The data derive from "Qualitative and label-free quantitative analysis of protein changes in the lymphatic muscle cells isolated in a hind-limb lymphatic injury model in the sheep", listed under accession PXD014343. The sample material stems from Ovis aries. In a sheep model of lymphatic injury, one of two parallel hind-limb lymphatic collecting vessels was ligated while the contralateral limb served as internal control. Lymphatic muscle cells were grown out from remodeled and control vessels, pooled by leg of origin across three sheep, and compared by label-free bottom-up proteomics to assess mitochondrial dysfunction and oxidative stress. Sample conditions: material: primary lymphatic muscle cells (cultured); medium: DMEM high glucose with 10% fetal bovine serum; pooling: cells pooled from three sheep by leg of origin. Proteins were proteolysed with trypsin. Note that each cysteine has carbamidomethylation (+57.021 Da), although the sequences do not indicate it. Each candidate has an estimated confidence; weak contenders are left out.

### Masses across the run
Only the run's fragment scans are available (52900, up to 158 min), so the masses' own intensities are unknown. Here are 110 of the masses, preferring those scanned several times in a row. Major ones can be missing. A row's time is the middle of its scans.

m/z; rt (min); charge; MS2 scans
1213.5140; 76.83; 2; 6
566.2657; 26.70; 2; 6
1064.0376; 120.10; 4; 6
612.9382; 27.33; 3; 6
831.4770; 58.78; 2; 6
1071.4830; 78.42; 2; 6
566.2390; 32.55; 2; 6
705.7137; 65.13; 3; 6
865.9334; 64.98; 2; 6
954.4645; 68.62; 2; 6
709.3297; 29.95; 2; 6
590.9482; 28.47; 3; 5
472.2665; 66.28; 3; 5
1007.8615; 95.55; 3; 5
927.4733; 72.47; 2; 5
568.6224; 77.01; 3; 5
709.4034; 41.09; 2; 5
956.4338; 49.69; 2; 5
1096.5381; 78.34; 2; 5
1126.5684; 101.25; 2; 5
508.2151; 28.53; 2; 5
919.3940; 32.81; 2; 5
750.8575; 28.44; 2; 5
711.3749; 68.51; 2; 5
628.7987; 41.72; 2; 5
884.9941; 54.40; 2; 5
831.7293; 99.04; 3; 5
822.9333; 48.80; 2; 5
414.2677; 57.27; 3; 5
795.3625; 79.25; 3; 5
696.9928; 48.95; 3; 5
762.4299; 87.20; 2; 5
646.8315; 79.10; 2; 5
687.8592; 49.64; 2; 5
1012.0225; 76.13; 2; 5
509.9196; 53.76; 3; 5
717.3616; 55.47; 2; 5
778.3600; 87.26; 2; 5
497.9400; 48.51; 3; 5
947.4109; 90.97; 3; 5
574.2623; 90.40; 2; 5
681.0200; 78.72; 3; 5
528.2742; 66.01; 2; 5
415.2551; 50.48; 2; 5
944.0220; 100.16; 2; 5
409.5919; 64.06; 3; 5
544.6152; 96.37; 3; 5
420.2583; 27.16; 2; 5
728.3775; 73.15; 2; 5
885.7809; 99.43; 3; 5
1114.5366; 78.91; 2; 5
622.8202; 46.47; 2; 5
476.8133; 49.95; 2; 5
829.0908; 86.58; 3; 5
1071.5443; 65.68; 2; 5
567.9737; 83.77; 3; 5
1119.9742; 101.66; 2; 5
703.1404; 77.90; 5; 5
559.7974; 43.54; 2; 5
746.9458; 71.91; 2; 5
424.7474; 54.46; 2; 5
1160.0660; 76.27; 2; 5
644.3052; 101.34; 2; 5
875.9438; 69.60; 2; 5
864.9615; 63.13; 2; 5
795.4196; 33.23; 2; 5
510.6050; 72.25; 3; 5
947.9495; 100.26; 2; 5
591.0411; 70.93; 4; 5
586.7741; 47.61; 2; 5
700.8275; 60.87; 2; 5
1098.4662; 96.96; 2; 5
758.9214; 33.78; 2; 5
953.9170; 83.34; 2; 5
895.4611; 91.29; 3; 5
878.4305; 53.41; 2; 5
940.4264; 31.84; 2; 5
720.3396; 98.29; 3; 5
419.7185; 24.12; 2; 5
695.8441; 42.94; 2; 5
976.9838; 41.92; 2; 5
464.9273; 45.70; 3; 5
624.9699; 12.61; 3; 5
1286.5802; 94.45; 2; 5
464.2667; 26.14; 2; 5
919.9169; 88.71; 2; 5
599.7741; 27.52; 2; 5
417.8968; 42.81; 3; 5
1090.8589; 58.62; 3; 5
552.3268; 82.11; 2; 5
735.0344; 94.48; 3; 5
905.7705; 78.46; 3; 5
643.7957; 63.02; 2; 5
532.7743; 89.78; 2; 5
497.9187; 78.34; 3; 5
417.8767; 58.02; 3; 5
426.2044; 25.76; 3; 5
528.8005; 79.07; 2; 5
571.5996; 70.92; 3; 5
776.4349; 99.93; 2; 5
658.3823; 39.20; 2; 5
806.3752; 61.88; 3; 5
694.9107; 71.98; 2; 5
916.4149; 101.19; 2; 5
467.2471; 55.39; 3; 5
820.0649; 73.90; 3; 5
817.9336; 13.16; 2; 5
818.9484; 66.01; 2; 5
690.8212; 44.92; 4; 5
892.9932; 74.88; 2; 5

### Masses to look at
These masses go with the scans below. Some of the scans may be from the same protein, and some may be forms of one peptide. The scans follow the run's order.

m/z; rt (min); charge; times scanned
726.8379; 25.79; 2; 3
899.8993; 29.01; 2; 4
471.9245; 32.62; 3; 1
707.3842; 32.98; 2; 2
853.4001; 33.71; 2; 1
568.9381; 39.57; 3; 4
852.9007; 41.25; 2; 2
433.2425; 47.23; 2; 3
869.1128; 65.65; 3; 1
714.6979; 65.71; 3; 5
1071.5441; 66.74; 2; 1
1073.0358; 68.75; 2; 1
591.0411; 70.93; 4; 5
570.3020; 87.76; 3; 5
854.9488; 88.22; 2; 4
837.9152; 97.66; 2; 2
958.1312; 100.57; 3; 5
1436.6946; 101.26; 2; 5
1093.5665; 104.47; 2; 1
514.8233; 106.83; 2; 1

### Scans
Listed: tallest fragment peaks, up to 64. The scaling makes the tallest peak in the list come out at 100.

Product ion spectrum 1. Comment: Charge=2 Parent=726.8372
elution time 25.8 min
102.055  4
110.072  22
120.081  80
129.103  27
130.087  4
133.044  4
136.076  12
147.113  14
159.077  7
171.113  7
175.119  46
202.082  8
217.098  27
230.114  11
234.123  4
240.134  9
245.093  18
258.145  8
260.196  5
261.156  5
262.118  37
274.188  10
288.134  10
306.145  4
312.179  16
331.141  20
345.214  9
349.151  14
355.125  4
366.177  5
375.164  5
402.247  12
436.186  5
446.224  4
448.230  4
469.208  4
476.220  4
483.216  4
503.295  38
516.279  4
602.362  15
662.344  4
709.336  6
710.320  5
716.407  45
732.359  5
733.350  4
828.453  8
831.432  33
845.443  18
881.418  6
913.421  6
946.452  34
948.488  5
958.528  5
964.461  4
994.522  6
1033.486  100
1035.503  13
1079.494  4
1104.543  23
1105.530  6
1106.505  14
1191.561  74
Explained peaks: 175.119 is y(1); 274.188 is y(2); 402.247 is y(3); 503.295 is y(4); 602.362 is y(5); 716.407 is y(6); 831.432 is y(7); 946.452 is y(8); 1033.486 is y(9); 1191.561 is y(11); 262.118 is b(2); 349.151 is b(3); 245.093 is b(2)-NH3; 331.141 is b(3)-H2O; 234.123 is a(2); 159.077 is internal-SA; 202.082 is internal-NS; 230.114 is internal-TQ; 120.081 is imm(F)
Assignment: FNSASDDNVTQVR
Estimated confidence: 99%
From: Catalase (CAT, A0AC11BJQ6)

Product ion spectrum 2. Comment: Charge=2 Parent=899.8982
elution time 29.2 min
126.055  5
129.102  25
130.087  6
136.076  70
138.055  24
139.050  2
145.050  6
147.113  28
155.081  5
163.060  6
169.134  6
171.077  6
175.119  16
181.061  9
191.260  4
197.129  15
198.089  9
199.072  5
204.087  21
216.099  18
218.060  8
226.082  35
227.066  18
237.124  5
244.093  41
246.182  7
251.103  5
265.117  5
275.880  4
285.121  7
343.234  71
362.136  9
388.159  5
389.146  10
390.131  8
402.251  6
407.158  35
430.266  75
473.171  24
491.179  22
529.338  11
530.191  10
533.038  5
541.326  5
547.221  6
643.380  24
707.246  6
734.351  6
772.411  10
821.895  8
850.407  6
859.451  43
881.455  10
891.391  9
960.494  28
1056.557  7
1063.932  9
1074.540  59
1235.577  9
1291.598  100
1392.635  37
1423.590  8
Explained peaks: 147.113 is y(1); 246.182 is y(2); 343.234 is y(3); 430.266 is y(4); 529.338 is y(5); 643.380 is y(6); 772.411 is y(7); 859.451 is y(8); 960.494 is y(9); 1074.540 is y(10); 1291.598 is y(12); 1392.635 is y(13); 244.093 is b(2); 407.158 is b(3); 129.102 is y(1)-H2O; 130.087 is y(1)-NH3; 226.082 is b(2)-H2O; 227.066 is b(2)-NH3; 389.146 is b(3)-H2O; 390.131 is b(3)-NH3; 491.179 is b(4)-NH3; 547.221 is b(5)-H2O; 707.246 is b(6)-H2O; 216.099 is a(2); 891.391 is precursor-NH3^2; 169.134 is internal-PV-CO; 197.129 is internal-PV; 218.060 is internal-GC; 237.124 is internal-YT-CO; 265.117 is internal-YT; 136.076 is imm(Y)
Assignment: QDYTGCNTSENVSPVK
Estimated confidence: 99%
From: Myelin protein zero like 1 (MPZL1, A0AC11ARR4)

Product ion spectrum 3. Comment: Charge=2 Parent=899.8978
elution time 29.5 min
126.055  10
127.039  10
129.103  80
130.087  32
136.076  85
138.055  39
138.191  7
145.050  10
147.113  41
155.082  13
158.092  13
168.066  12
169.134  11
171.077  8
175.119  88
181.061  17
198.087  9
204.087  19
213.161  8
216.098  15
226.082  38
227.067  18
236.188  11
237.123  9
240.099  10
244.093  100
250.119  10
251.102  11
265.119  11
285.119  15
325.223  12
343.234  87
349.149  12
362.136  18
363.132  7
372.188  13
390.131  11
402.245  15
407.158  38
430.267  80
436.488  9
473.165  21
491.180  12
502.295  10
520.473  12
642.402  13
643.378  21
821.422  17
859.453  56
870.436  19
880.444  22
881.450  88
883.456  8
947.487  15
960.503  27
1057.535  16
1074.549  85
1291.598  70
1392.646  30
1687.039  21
Same precursor as scan 2 and at about the same time. Shared peaks include scan 2's y(3), y(4), y(6), y(8), y(9), y(10), y(12) and y(13).
Explained peaks: 147.113 is y(1); 343.234 is y(3); 430.267 is y(4); 643.378 is y(6); 859.453 is y(8); 960.503 is y(9); 1074.549 is y(10); 1291.598 is y(12); 1392.646 is y(13); 244.093 is b(2); 407.158 is b(3); 129.103 is y(1)-H2O; 130.087 is y(1)-NH3; 325.223 is y(3)-H2O; 226.082 is b(2)-H2O; 227.067 is b(2)-NH3; 390.131 is b(3)-NH3; 491.180 is b(4)-NH3; 216.098 is a(2); 237.123 is internal-YT-CO; 265.119 is internal-YT; 136.076 is imm(Y)
Assignment: QDYTGCNTSENVSPVK
Estimated confidence: 99%
From: Myelin protein zero like 1 (MPZL1, A0AC11ARR4)

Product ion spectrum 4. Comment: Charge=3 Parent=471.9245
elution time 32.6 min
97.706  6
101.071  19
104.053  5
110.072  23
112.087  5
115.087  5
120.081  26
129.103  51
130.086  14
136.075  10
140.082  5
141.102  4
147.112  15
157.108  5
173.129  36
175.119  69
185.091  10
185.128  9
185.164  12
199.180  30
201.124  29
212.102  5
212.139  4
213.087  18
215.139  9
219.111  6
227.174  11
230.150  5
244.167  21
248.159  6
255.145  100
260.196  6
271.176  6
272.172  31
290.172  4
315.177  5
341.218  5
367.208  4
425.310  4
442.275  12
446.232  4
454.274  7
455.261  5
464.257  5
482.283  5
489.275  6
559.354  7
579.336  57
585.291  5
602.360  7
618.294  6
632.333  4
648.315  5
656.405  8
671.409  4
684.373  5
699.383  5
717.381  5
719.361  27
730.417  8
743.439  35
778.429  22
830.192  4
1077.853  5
Explained peaks: 175.119 is y(1); 482.283 is y(4); 579.336 is y(5); 290.172 is y(5)^2; 778.429 is y(7); 212.102 is b(2); 157.108 is y(1)-H2O; 271.176 is y(2)-NH3; 101.071 is imm(Q); 110.072 is imm(H); 112.087 is imm(R-NH3)
Assignment: NPPDIVAQPGHIR
Estimated confidence: 90%
From: Myelin protein zero like 1 (MPZL1, A0AC11ARR4)

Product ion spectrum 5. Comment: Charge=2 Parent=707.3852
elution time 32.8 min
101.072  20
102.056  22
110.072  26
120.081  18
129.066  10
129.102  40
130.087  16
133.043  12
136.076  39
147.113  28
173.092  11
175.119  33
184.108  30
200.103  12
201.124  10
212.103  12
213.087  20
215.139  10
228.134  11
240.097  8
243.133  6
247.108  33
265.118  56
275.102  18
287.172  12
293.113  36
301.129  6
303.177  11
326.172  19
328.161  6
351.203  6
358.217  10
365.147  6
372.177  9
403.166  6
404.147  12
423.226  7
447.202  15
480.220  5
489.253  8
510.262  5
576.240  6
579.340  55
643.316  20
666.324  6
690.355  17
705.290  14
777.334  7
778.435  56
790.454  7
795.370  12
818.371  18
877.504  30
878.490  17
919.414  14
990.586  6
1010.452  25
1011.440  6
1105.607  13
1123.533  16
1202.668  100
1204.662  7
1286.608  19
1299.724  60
Same neutral mass as scan 4, at another charge and at about the same time. Recurring here: scan 4's b(2), y(1), y(5) and y(7).
Explained peaks: 175.119 is y(1); 579.340 is y(5); 778.435 is y(7); 877.504 is y(8); 990.586 is y(9); 1105.607 is y(10); 1202.668 is y(11); 1299.724 is y(12); 212.103 is b(2); 690.355 is b(7)-NH3; 184.108 is a(2); 326.172 is internal-PDI; 423.226 is internal-PPDI; 101.072 is imm(Q); 110.072 is imm(H)
Assignment: NPPDIVAQPGHIR
Estimated confidence: 99%
From: Myelin protein zero like 1 (MPZL1, A0AC11ARR4)

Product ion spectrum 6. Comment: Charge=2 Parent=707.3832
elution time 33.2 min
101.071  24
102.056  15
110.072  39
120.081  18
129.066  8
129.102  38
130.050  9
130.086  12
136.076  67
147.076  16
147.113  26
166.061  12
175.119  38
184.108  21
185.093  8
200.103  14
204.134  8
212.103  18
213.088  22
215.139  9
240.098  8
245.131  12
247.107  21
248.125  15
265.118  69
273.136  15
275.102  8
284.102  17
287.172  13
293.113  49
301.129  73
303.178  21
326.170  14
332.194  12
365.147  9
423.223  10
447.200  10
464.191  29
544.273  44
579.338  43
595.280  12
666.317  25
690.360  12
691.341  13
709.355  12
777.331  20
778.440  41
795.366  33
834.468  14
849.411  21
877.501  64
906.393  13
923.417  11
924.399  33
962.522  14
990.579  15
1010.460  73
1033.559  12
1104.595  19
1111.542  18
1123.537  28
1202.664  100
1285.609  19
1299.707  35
The same neutral mass as scan 4, at another charge. The peaks in common include that scan's b(2), y(1), y(5) and y(7).
Explained peaks: 175.119 is y(1); 579.338 is y(5); 778.440 is y(7); 877.501 is y(8); 990.579 is y(9); 1202.664 is y(11); 1299.707 is y(12); 212.103 is b(2); 690.360 is y(6)-NH3; 184.108 is a(2); 326.170 is internal-PDI; 423.223 is internal-PPDI; 101.071 is imm(Q); 110.072 is imm(H)
Assignment: NPPDIVAQPGHIR
Estimated confidence: 99%
From: Myelin protein zero like 1 (MPZL1, A0AC11ARR4)

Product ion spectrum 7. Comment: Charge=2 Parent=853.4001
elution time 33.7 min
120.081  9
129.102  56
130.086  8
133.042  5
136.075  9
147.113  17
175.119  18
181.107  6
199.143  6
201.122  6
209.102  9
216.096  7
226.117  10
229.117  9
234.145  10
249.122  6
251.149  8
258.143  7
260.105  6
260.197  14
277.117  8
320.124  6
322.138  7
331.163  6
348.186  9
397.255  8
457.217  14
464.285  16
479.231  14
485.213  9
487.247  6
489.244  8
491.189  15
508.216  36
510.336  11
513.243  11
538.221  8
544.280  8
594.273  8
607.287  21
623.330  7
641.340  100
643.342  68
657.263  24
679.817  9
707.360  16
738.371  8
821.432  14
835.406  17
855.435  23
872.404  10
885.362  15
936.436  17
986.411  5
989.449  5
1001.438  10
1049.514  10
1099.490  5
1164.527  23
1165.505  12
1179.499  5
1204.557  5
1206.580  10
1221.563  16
Explained peaks: 147.113 is y(1); 234.145 is y(2); 348.186 is y(3); 508.216 is y(4); 607.287 is y(5); 821.432 is y(7); 936.436 is y(8); 1049.514 is y(9); 1221.563 is y(11); 277.117 is b(2); 485.213 is b(4); 657.263 is b(6); 885.362 is b(8); 986.411 is b(9); 1099.490 is b(10); 679.817 is b(12)^2; 129.102 is y(1)-H2O; 130.086 is y(1)-NH3; 331.163 is y(3)-NH3; 491.189 is y(4)-NH3; 1204.557 is y(11)-NH3; 249.122 is a(2); 457.217 is a(4); 120.081 is imm(F); 133.042 is imm(C(cam))
Assignment: FEAHGDIN[+0.9840]TIVCNSK
Estimated confidence: 98%
From: a variant or close relative of Galectin-1 (LGALS1, P81184)

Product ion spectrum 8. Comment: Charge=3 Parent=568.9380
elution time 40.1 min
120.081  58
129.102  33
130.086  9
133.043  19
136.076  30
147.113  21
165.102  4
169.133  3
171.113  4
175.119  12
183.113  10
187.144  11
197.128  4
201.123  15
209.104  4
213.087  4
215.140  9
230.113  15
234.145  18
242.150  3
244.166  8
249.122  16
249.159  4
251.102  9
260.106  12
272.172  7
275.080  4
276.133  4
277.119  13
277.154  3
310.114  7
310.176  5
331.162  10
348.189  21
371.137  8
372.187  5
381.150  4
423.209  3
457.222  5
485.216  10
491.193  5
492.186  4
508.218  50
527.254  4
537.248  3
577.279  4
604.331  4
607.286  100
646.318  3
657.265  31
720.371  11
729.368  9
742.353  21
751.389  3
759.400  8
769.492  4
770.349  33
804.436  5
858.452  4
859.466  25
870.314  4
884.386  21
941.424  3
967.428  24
Against scan 7, this peptide measures about 0.99 Da lighter. Shared peaks include scan 7's b(2), b(4), b(6), y(1), y(2), y(3), y(4) and y(5). Shifted by that mass: that scan's b(8) to 884.386.
Explained peaks: 147.113 is y(1); 234.145 is y(2); 348.189 is y(3); 508.218 is y(4); 607.286 is y(5); 720.371 is y(6); 277.119 is b(2); 485.216 is b(4); 657.265 is b(6); 770.349 is b(7); 884.386 is b(8); 129.102 is y(1)-H2O; 130.086 is y(1)-NH3; 331.162 is y(3)-NH3; 491.193 is y(4)-NH3; 967.428 is b(9)-H2O; 249.122 is a(2); 457.222 is a(4); 742.353 is a(7); 187.144 is internal-TI-CO; 197.128 is internal-TI-H2O; 209.104 is internal-AH; 215.140 is internal-TI; 260.106 is internal-VC; 275.080 is internal-CN; 310.114 is internal-HGD; 381.150 is internal-AHGD; 120.081 is imm(F); 133.043 is imm(C(cam))
Assignment: FEAHGDINTIVCNSK
Estimated confidence: 99%
From: a variant or close relative of Galectin-1 (LGALS1, P81184)

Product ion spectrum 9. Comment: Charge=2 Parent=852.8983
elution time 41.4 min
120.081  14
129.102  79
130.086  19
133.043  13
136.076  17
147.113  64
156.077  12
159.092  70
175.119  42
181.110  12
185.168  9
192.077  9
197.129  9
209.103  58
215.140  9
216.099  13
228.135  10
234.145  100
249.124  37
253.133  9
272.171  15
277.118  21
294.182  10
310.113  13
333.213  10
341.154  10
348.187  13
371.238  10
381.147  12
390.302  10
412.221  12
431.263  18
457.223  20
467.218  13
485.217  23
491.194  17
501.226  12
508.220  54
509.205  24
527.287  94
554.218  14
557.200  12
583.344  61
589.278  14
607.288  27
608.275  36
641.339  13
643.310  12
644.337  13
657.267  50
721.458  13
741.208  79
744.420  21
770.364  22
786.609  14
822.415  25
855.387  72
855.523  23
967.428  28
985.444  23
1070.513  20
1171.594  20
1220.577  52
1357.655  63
Same neutral mass as scan 8, at another charge. Recurring here: that scan's b(2), b(4), b(6), y(1), y(2), y(3), y(4) and y(5).
Explained peaks: 147.113 is y(1); 234.145 is y(2); 348.187 is y(3); 508.220 is y(4); 607.288 is y(5); 1220.577 is y(11); 1357.655 is y(12); 277.118 is b(2); 485.217 is b(4); 657.267 is b(6); 985.444 is b(9); 129.102 is y(1)-H2O; 130.086 is y(1)-NH3; 491.194 is y(4)-NH3; 589.278 is y(5)-H2O; 770.364 is y(14)-H2O^2; 967.428 is b(9)-H2O; 249.124 is a(2); 457.223 is a(4); 310.113 is internal-HGD; 120.081 is imm(F); 133.043 is imm(C(cam))
Assignment: FEAHGDINTIVCNSK
Estimated confidence: 90%
From: a variant or close relative of Galectin-1 (LGALS1, P81184)

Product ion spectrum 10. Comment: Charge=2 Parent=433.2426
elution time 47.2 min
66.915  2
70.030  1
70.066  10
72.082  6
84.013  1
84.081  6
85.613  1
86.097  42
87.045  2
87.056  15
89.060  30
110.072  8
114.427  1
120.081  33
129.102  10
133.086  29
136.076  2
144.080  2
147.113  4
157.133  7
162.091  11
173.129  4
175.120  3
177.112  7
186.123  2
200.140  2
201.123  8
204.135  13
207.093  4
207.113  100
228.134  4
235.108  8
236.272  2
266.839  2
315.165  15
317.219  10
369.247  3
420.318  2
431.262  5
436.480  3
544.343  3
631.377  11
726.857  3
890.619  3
Explained peaks: 147.113 is y(1); 204.135 is y(2); 317.219 is y(3); 431.262 is y(4); 544.343 is y(5); 631.377 is y(6); 235.108 is b(2); 129.102 is y(1)-H2O; 186.123 is y(2)-H2O; 207.113 is a(2); 173.129 is internal-SL-CO; 200.140 is internal-LN-CO; 201.123 is internal-SL; 228.134 is internal-LN; 315.165 is internal-SLN; 84.081 is imm(K-NH3); 86.097 is imm(L/I); 87.056 is imm(N); 120.081 is imm(F)
Assignment: SFSLNLGK
Estimated confidence: 99%
From: Galectin-1 (LGALS1, P81184)

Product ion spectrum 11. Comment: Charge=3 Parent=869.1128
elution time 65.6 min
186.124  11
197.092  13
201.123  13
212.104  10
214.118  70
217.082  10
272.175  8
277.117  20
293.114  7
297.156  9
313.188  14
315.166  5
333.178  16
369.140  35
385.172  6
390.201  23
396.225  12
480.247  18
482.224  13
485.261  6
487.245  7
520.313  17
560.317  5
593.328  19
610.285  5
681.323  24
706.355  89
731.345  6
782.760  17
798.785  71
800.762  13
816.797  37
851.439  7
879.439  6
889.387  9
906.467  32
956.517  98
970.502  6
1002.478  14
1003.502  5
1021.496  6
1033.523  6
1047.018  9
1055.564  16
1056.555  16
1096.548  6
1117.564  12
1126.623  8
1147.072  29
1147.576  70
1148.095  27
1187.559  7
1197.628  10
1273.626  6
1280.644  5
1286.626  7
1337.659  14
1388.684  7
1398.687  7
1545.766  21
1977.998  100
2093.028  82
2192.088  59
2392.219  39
Explained peaks: 706.355 is y(6); 906.467 is y(8); 1021.496 is y(9); 1545.766 is y(15); 851.439 is y(16)^2; 1977.998 is y(18); 2093.028 is y(19); 1047.018 is y(19)^2; 2192.088 is y(20); 1096.548 is y(20)^2; 1147.072 is y(21)^2; 2392.219 is y(22); 214.118 is b(2); 313.188 is b(3); 197.092 is b(2)-NH3; 396.225 is b(4)-H2O; 186.124 is a(2); 201.123 is internal-VT; 217.082 is internal-TD; 297.156 is internal-NVT-H2O; 315.166 is internal-NVT; 385.172 is internal-PATD; 1147.576 is y(21)^2 isotope
Assignment: VNVTVDYIRPASPATDTVPAFSER
Estimated confidence: 90%
From: Staphylococcal nuclease and tudor domain containing 1 (SND1, A0AC11DF28)

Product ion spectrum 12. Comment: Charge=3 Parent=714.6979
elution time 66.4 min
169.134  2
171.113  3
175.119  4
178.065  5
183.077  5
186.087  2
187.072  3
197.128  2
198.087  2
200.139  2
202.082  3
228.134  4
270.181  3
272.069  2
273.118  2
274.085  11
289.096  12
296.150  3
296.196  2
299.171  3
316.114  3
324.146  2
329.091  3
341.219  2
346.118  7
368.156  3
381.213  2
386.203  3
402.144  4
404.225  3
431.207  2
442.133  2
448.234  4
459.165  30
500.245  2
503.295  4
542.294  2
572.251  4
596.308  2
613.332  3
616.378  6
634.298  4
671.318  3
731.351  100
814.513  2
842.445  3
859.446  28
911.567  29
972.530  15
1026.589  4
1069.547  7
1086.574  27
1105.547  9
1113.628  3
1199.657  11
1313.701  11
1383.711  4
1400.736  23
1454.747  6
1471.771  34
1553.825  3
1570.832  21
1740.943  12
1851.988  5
Explained peaks: 175.119 is y(1); 448.234 is y(3); 634.298 is y(5); 731.351 is y(6); 859.446 is y(7); 972.530 is y(8); 1086.574 is y(9); 1199.657 is y(10); 1313.701 is y(11); 1400.736 is y(12); 1471.771 is y(13); 1570.832 is y(14); 1740.943 is y(16); 274.085 is b(2); 402.144 is b(3); 459.165 is b(4); 572.251 is b(5); 671.318 is b(6); 431.207 is y(3)-NH3; 1069.547 is y(9)-NH3; 1383.711 is y(12)-NH3; 1454.747 is y(13)-NH3; 1851.988 is y(17)-NH3; 171.113 is internal-GL; 186.087 is internal-QG; 187.072 is internal-GE; 200.139 is internal-NL-CO; 202.082 is internal-SN; 228.134 is internal-NL; 270.181 is internal-GLV; 273.118 is internal-ASN; 289.096 is internal-CQ; 299.171 is internal-QGL; 341.219 is internal-LNL; 346.118 is internal-CQG; 386.203 is internal-ASNL
Assignment: [+42.0106]-ACQGLVASNLNLKPGECLR
Estimated confidence: 99%
From: a variant or close relative of Galectin-1 (LGALS1, P81184)

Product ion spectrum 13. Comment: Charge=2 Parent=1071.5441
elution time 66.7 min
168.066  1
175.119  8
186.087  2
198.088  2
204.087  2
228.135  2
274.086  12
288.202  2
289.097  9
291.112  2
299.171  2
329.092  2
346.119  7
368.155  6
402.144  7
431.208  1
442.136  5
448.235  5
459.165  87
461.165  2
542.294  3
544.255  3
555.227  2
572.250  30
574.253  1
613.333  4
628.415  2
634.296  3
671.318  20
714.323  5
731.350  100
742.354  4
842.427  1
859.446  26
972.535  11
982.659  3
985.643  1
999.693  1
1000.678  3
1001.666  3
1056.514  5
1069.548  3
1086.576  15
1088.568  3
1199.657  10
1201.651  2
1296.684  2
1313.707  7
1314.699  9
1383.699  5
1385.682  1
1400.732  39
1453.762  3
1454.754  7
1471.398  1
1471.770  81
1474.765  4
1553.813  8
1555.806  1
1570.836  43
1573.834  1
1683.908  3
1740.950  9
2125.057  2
The same neutral mass as scan 12, at another charge and at about the same time. Shared peaks include scan 12's y(8), y(9), y(10), y(11), y(12), y(13), y(14) and y(16).
Explained peaks: 175.119 is y(1); 288.202 is y(2); 448.235 is y(3); 634.296 is y(5); 731.350 is y(6); 859.446 is y(7); 972.535 is y(8); 1086.576 is y(9); 1199.657 is y(10); 1313.707 is y(11); 1400.732 is y(12); 1471.770 is y(13); 1570.836 is y(14); 1683.908 is y(15); 1740.950 is y(16); 274.086 is b(2); 402.144 is b(3); 459.165 is b(4); 572.250 is b(5); 671.318 is b(6); 742.354 is b(7); 1056.514 is b(10); 431.208 is y(3)-NH3; 714.323 is y(6)-NH3; 842.427 is y(7)-NH3; 1069.548 is y(9)-NH3; 1296.684 is y(11)-NH3; 1383.699 is y(12)-NH3; 1453.762 is y(13)-H2O; 1454.754 is y(13)-NH3; 1553.813 is y(14)-NH3; 442.136 is b(4)-NH3; 555.227 is b(5)-NH3; 544.255 is a(5); 186.087 is internal-QG; 228.135 is internal-NL; 289.097 is internal-CQ; 299.171 is internal-QGL; 346.119 is internal-CQG; 1314.699 is y(11) isotope
Assignment: [+42.0106]-ACQGLVASNLNLKPGECLR
Estimated confidence: 99%
From: a variant or close relative of Galectin-1 (LGALS1, P81184)

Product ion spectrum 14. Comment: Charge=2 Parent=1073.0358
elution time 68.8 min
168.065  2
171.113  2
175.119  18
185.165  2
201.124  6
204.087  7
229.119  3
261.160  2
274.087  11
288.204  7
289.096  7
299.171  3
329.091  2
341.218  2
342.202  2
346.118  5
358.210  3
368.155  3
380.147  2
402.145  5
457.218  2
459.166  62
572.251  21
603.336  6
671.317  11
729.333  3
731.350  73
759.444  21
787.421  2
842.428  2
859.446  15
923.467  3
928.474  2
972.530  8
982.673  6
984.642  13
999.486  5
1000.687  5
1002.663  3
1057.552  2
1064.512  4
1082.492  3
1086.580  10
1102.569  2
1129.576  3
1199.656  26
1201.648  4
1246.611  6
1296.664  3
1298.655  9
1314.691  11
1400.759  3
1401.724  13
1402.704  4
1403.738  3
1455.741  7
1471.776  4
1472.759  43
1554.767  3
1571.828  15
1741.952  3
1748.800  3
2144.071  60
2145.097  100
Explained peaks: 175.119 is y(1); 288.204 is y(2); 731.350 is y(6); 859.446 is y(7); 972.530 is y(8); 1086.580 is y(9); 1199.656 is y(10); 1471.776 is y(13); 842.428 is y(7)-NH3; 1296.664 is y(11)-NH3; 1064.512 is precursor-NH3^2; 289.096 is internal-ACG; 341.218 is internal-LNL
Assignment: [+42.0106]-MACGLVASNLNLKPGECLR
Estimated confidence: 99%
From: Galectin-1 (LGALS1, P81184)

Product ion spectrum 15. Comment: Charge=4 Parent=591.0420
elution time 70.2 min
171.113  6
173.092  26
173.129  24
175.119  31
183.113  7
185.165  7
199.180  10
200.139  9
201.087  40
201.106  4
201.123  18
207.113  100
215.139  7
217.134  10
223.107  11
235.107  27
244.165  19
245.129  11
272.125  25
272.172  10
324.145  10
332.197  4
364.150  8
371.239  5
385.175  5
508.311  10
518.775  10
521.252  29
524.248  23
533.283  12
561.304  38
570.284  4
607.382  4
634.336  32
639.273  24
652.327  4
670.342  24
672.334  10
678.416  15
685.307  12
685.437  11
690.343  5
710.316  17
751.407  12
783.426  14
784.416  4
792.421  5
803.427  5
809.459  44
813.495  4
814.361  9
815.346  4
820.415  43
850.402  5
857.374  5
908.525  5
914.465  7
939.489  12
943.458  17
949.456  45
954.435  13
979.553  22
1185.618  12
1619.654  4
Explained peaks: 175.119 is y(1); 272.172 is y(2); 533.283 is y(4); 670.342 is y(5); 783.426 is y(6); 943.458 is y(7); 850.402 is y(14)^2; 235.107 is b(2); 207.113 is a(2)
Assignment: SFSLNLGKDDNNLCLHFNPR
Estimated confidence: 90%
From: Galectin-1 (LGALS1, P81184)
Another precursor seems to contribute: AEAVMAVFLTK, charge 2, m/z 590.33; its peaks: 201.087 is b(2); 272.125 is b(3); 508.311 is y(4); 607.382 is y(5); 672.334 is b(7); 678.416 is y(6); 809.459 is y(7); 908.525 is y(8)

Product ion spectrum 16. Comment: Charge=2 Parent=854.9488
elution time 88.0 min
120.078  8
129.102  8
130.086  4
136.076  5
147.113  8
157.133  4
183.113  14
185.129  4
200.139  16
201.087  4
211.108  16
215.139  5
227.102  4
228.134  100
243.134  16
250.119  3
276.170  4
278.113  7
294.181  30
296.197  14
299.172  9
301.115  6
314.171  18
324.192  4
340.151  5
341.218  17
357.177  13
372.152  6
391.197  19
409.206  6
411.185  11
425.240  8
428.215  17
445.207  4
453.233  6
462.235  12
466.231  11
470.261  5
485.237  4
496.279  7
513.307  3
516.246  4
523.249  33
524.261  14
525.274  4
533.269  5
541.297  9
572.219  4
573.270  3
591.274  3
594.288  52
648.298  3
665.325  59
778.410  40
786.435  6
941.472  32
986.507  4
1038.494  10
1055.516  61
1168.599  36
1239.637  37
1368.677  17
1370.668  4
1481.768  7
Explained peaks: 147.113 is y(1); 294.181 is y(2); 409.206 is y(3); 466.231 is y(4); 523.249 is y(5); 594.288 is y(6); 665.325 is y(7); 778.410 is y(8); 941.472 is y(9); 1055.516 is y(10); 1168.599 is y(11); 1239.637 is y(12); 1368.677 is y(13); 1481.768 is y(14); 228.134 is b(2); 341.218 is b(3); 470.261 is b(4); 541.297 is b(5); 129.102 is y(1)-H2O; 130.086 is y(1)-NH3; 276.170 is y(2)-H2O; 391.197 is y(3)-H2O; 648.298 is y(7)-NH3; 462.235 is y(9)-H2O^2; 1038.494 is y(10)-NH3; 211.108 is b(2)-NH3; 324.192 is b(3)-NH3; 453.233 is b(4)-NH3; 200.139 is a(2); 513.307 is a(5); 157.133 is internal-AI-CO; 185.129 is internal-AI; 201.087 is internal-EA; 215.139 is internal-LE-CO; 243.134 is internal-LE; 250.119 is internal-NY-CO; 278.113 is internal-NY; 299.172 is internal-AIN; 301.115 is internal-AGGD; 314.171 is internal-LEA; 357.177 is internal-NLE; 428.215 is internal-NLEA; 136.076 is imm(Y)
Assignment: LNLEAINYLAAGGDFK
Estimated confidence: 99%
From: a variant or close relative of Galectin-1 (LGALS1, P81184)

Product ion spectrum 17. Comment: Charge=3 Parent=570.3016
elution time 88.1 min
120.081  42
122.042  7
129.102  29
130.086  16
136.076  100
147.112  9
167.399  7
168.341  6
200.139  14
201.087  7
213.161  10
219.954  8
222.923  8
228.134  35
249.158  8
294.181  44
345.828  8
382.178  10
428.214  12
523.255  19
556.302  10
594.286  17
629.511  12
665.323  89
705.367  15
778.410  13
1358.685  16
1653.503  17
The same neutral mass as scan 16, in a different charge state and at about the same time. The peaks in common include scan 16's b(2), y(1), y(2), y(5), y(6), y(7) and y(8).
Explained peaks: 147.112 is y(1); 294.181 is y(2); 523.255 is y(5); 594.286 is y(6); 665.323 is y(7); 778.410 is y(8); 228.134 is b(2); 129.102 is y(1)-H2O; 130.086 is y(1)-NH3; 200.139 is a(2); 201.087 is internal-EA; 428.214 is internal-NLEA; 120.081 is imm(F); 136.076 is imm(Y)
Assignment: LNLEAINYLAAGGDFK
Estimated confidence: 90%
From: a variant or close relative of Galectin-1 (LGALS1, P81184)

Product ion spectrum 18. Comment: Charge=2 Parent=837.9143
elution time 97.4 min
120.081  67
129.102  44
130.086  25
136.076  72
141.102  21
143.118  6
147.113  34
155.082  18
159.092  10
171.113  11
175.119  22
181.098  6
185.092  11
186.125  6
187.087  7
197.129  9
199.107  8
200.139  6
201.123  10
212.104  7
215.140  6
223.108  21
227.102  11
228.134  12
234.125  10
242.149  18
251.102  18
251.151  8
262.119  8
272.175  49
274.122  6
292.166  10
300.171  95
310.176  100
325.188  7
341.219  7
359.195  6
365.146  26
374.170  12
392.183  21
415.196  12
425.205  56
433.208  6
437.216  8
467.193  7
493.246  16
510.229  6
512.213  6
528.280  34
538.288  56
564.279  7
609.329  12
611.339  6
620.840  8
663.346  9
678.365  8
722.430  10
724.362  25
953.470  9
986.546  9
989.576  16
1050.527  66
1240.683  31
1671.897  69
Explained peaks: 147.113 is y(1); 493.246 is y(4); 564.279 is y(5); 953.470 is y(8); 1050.527 is y(9); 251.102 is b(2); 365.146 is b(3); 512.213 is b(4); 129.102 is y(1)-H2O; 130.086 is y(1)-NH3; 223.108 is a(2); 374.170 is internal-PEF; 120.081 is imm(F); 136.076 is imm(Y)
Assignment: SYNFLPEFLASMQK
Estimated confidence: 99%
From: Serpin family B member 1 (SERPINB1, A0AC11EG99)

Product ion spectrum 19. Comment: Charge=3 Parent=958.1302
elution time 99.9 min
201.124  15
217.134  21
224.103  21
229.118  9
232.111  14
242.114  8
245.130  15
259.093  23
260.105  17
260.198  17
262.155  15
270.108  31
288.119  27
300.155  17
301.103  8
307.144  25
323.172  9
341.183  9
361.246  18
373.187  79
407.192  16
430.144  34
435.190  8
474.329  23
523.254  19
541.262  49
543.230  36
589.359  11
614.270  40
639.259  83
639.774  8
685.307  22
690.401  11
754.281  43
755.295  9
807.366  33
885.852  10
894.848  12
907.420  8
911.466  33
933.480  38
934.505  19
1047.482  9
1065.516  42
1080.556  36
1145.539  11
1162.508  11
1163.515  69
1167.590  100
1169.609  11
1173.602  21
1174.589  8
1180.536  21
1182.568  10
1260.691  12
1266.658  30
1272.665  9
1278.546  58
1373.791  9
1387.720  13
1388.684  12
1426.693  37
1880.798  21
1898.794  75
Explained peaks: 260.198 is y(2); 361.246 is y(3); 474.329 is y(4); 589.359 is y(5); 690.401 is y(6); 933.480 is y(8); 1080.556 is y(9); 1167.590 is y(10); 1266.658 is y(11); 1426.693 is y(12); 288.119 is b(3); 435.190 is b(4); 807.366 is b(7); 270.108 is b(3)-H2O; 407.192 is a(4); 224.103 is internal-PGS-H2O; 242.114 is internal-PGS; 300.155 is internal-VAE; 341.183 is internal-PGSV; 373.187 is internal-PFQ; 541.262 is internal-PGSVAE
Assignment: ESAFPFQPGSVAEVCVSFNETDLTIK
Estimated confidence: 99%
From: a variant or close relative of Galectin-1 (LGALS1, P81184)

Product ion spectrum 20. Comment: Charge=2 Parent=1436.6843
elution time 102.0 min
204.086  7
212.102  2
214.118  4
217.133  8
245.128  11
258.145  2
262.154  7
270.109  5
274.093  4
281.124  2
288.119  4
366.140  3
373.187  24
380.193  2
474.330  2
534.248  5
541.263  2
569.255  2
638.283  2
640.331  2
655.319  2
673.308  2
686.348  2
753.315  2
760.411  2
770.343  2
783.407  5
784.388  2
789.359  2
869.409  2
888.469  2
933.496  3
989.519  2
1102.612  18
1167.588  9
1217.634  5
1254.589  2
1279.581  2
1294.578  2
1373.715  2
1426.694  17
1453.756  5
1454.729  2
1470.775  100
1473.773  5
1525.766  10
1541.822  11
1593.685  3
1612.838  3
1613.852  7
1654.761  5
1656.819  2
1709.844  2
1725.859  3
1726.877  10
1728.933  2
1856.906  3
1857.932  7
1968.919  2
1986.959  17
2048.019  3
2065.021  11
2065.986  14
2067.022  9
The same neutral mass as scan 19, at another charge, but 2 min later. Shared peaks include scan 19's b(3), y(4), y(8), y(10) and y(12).
Explained peaks: 474.330 is y(4); 933.496 is y(8); 1167.588 is y(10); 1426.694 is y(12); 1525.766 is y(13); 1725.859 is y(15); 2065.986 is y(19); 288.119 is b(3); 2048.019 is y(19)-H2O; 270.109 is b(3)-H2O; 789.359 is b(7)-H2O
Assignment: ESAFPFQPGSVAEVCVSFNETDLTIK
Estimated confidence: 90%
From: a variant or close relative of Galectin-1 (LGALS1, P81184)

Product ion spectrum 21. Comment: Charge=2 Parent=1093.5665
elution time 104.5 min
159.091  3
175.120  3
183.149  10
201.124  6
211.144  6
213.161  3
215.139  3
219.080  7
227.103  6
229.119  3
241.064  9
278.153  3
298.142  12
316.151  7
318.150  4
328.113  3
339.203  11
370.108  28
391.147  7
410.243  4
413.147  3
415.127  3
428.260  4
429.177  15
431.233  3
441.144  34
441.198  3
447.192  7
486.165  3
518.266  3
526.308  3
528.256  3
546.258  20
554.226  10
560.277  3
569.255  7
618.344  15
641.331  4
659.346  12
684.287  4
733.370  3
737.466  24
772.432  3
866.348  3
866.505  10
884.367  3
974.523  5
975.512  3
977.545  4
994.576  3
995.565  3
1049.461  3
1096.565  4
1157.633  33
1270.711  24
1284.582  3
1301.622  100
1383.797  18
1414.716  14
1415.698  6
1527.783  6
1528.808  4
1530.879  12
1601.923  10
Explained peaks: 618.344 is y(6); 733.370 is y(7); 974.523 is y(9); 1301.622 is y(12); 1414.716 is y(13); 1527.783 is y(14); 229.119 is b(2); 316.151 is b(3); 447.192 is b(4); 546.258 is b(5); 659.346 is b(6); 772.432 is b(7); 1284.582 is y(12)-NH3; 298.142 is b(3)-H2O; 429.177 is b(4)-H2O; 528.256 is b(5)-H2O; 641.331 is b(6)-H2O; 201.124 is a(2); 518.266 is a(5); 183.149 is internal-LP-CO; 211.144 is internal-LP; 213.161 is internal-VI; 219.080 is internal-SM; 318.150 is internal-SMV; 328.113 is internal-PDD; 431.233 is internal-LSMV; 441.198 is internal-LPDD; 569.255 is internal-PDDIQ; 684.287 is internal-PDDIQD
Assignment: DLSMVILLPDDIQDEATGLK
Estimated confidence: 99%
From: Serpin family B member 1 (SERPINB1, A0AC11EG99)

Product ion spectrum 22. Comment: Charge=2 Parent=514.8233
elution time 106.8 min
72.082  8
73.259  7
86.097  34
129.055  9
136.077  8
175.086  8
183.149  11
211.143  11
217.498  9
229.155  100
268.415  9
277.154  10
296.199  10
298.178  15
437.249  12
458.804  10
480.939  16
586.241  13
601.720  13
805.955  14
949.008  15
Explained peaks: 229.155 is y(2); 277.154 is b(2); 211.143 is y(2)-H2O; 298.178 is internal-PLS; 86.097 is imm(L/I); 136.077 is imm(Y)
Assignment: IYLPLSLPL
Estimated confidence: 90%
From: ATP synthase F(0) complex subunit 8 (MT-ATP8, O78751)

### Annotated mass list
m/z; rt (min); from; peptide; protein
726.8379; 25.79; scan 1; FNSASDDNVTQVR; CAT
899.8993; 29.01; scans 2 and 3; QDYTGCNTSENVSPVK; MPZL1
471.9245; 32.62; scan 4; NPPDIVAQPGHIR; MPZL1
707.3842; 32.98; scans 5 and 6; NPPDIVAQPGHIR; MPZL1
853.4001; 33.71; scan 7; FEAHGDIN[+0.9840]TIVCNSK; a variant or close relative of LGALS1
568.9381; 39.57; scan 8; FEAHGDINTIVCNSK; a variant or close relative of LGALS1
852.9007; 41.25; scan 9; FEAHGDINTIVCNSK; a variant or close relative of LGALS1
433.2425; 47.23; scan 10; SFSLNLGK; LGALS1
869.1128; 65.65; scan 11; VNVTVDYIRPASPATDTVPAFSER; SND1
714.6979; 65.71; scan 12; [+42.0106]-ACQGLVASNLNLKPGECLR; a variant or close relative of LGALS1
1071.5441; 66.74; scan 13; [+42.0106]-ACQGLVASNLNLKPGECLR; a variant or close relative of LGALS1
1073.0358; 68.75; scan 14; [+42.0106]-MACGLVASNLNLKPGECLR; LGALS1
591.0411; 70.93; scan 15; SFSLNLGKDDNNLCLHFNPR; LGALS1
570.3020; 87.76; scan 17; LNLEAINYLAAGGDFK; a variant or close relative of LGALS1
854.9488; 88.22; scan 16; LNLEAINYLAAGGDFK; a variant or close relative of LGALS1
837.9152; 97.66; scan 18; SYNFLPEFLASMQK; SERPINB1
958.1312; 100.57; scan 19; ESAFPFQPGSVAEVCVSFNETDLTIK; a variant or close relative of LGALS1
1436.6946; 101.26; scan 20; ESAFPFQPGSVAEVCVSFNETDLTIK; a variant or close relative of LGALS1
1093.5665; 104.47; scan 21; DLSMVILLPDDIQDEATGLK; SERPINB1
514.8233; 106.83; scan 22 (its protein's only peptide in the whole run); IYLPLSLPL; MT-ATP8 (rests on one peptide)

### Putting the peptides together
- Scans 2, 3, 4, 5 and 6: 2 peptides of Myelin protein zero like 1 (MPZL1, A0AC11ARR4). These scans cover residues 139-151 and 198-213 of its 274 residues.
- Scans 7, 8, 9, 10, 12, 13, 14, 15, 16, 17, 19 and 20: 7 peptides of Galectin-1 (LGALS1, P81184) or of its close relatives.
- Scans 18 and 21: 2 peptides of Serpin family B member 1 (SERPINB1, A0AC11EG99). These scans cover residues 129-142 and 257-276 of its 410 residues.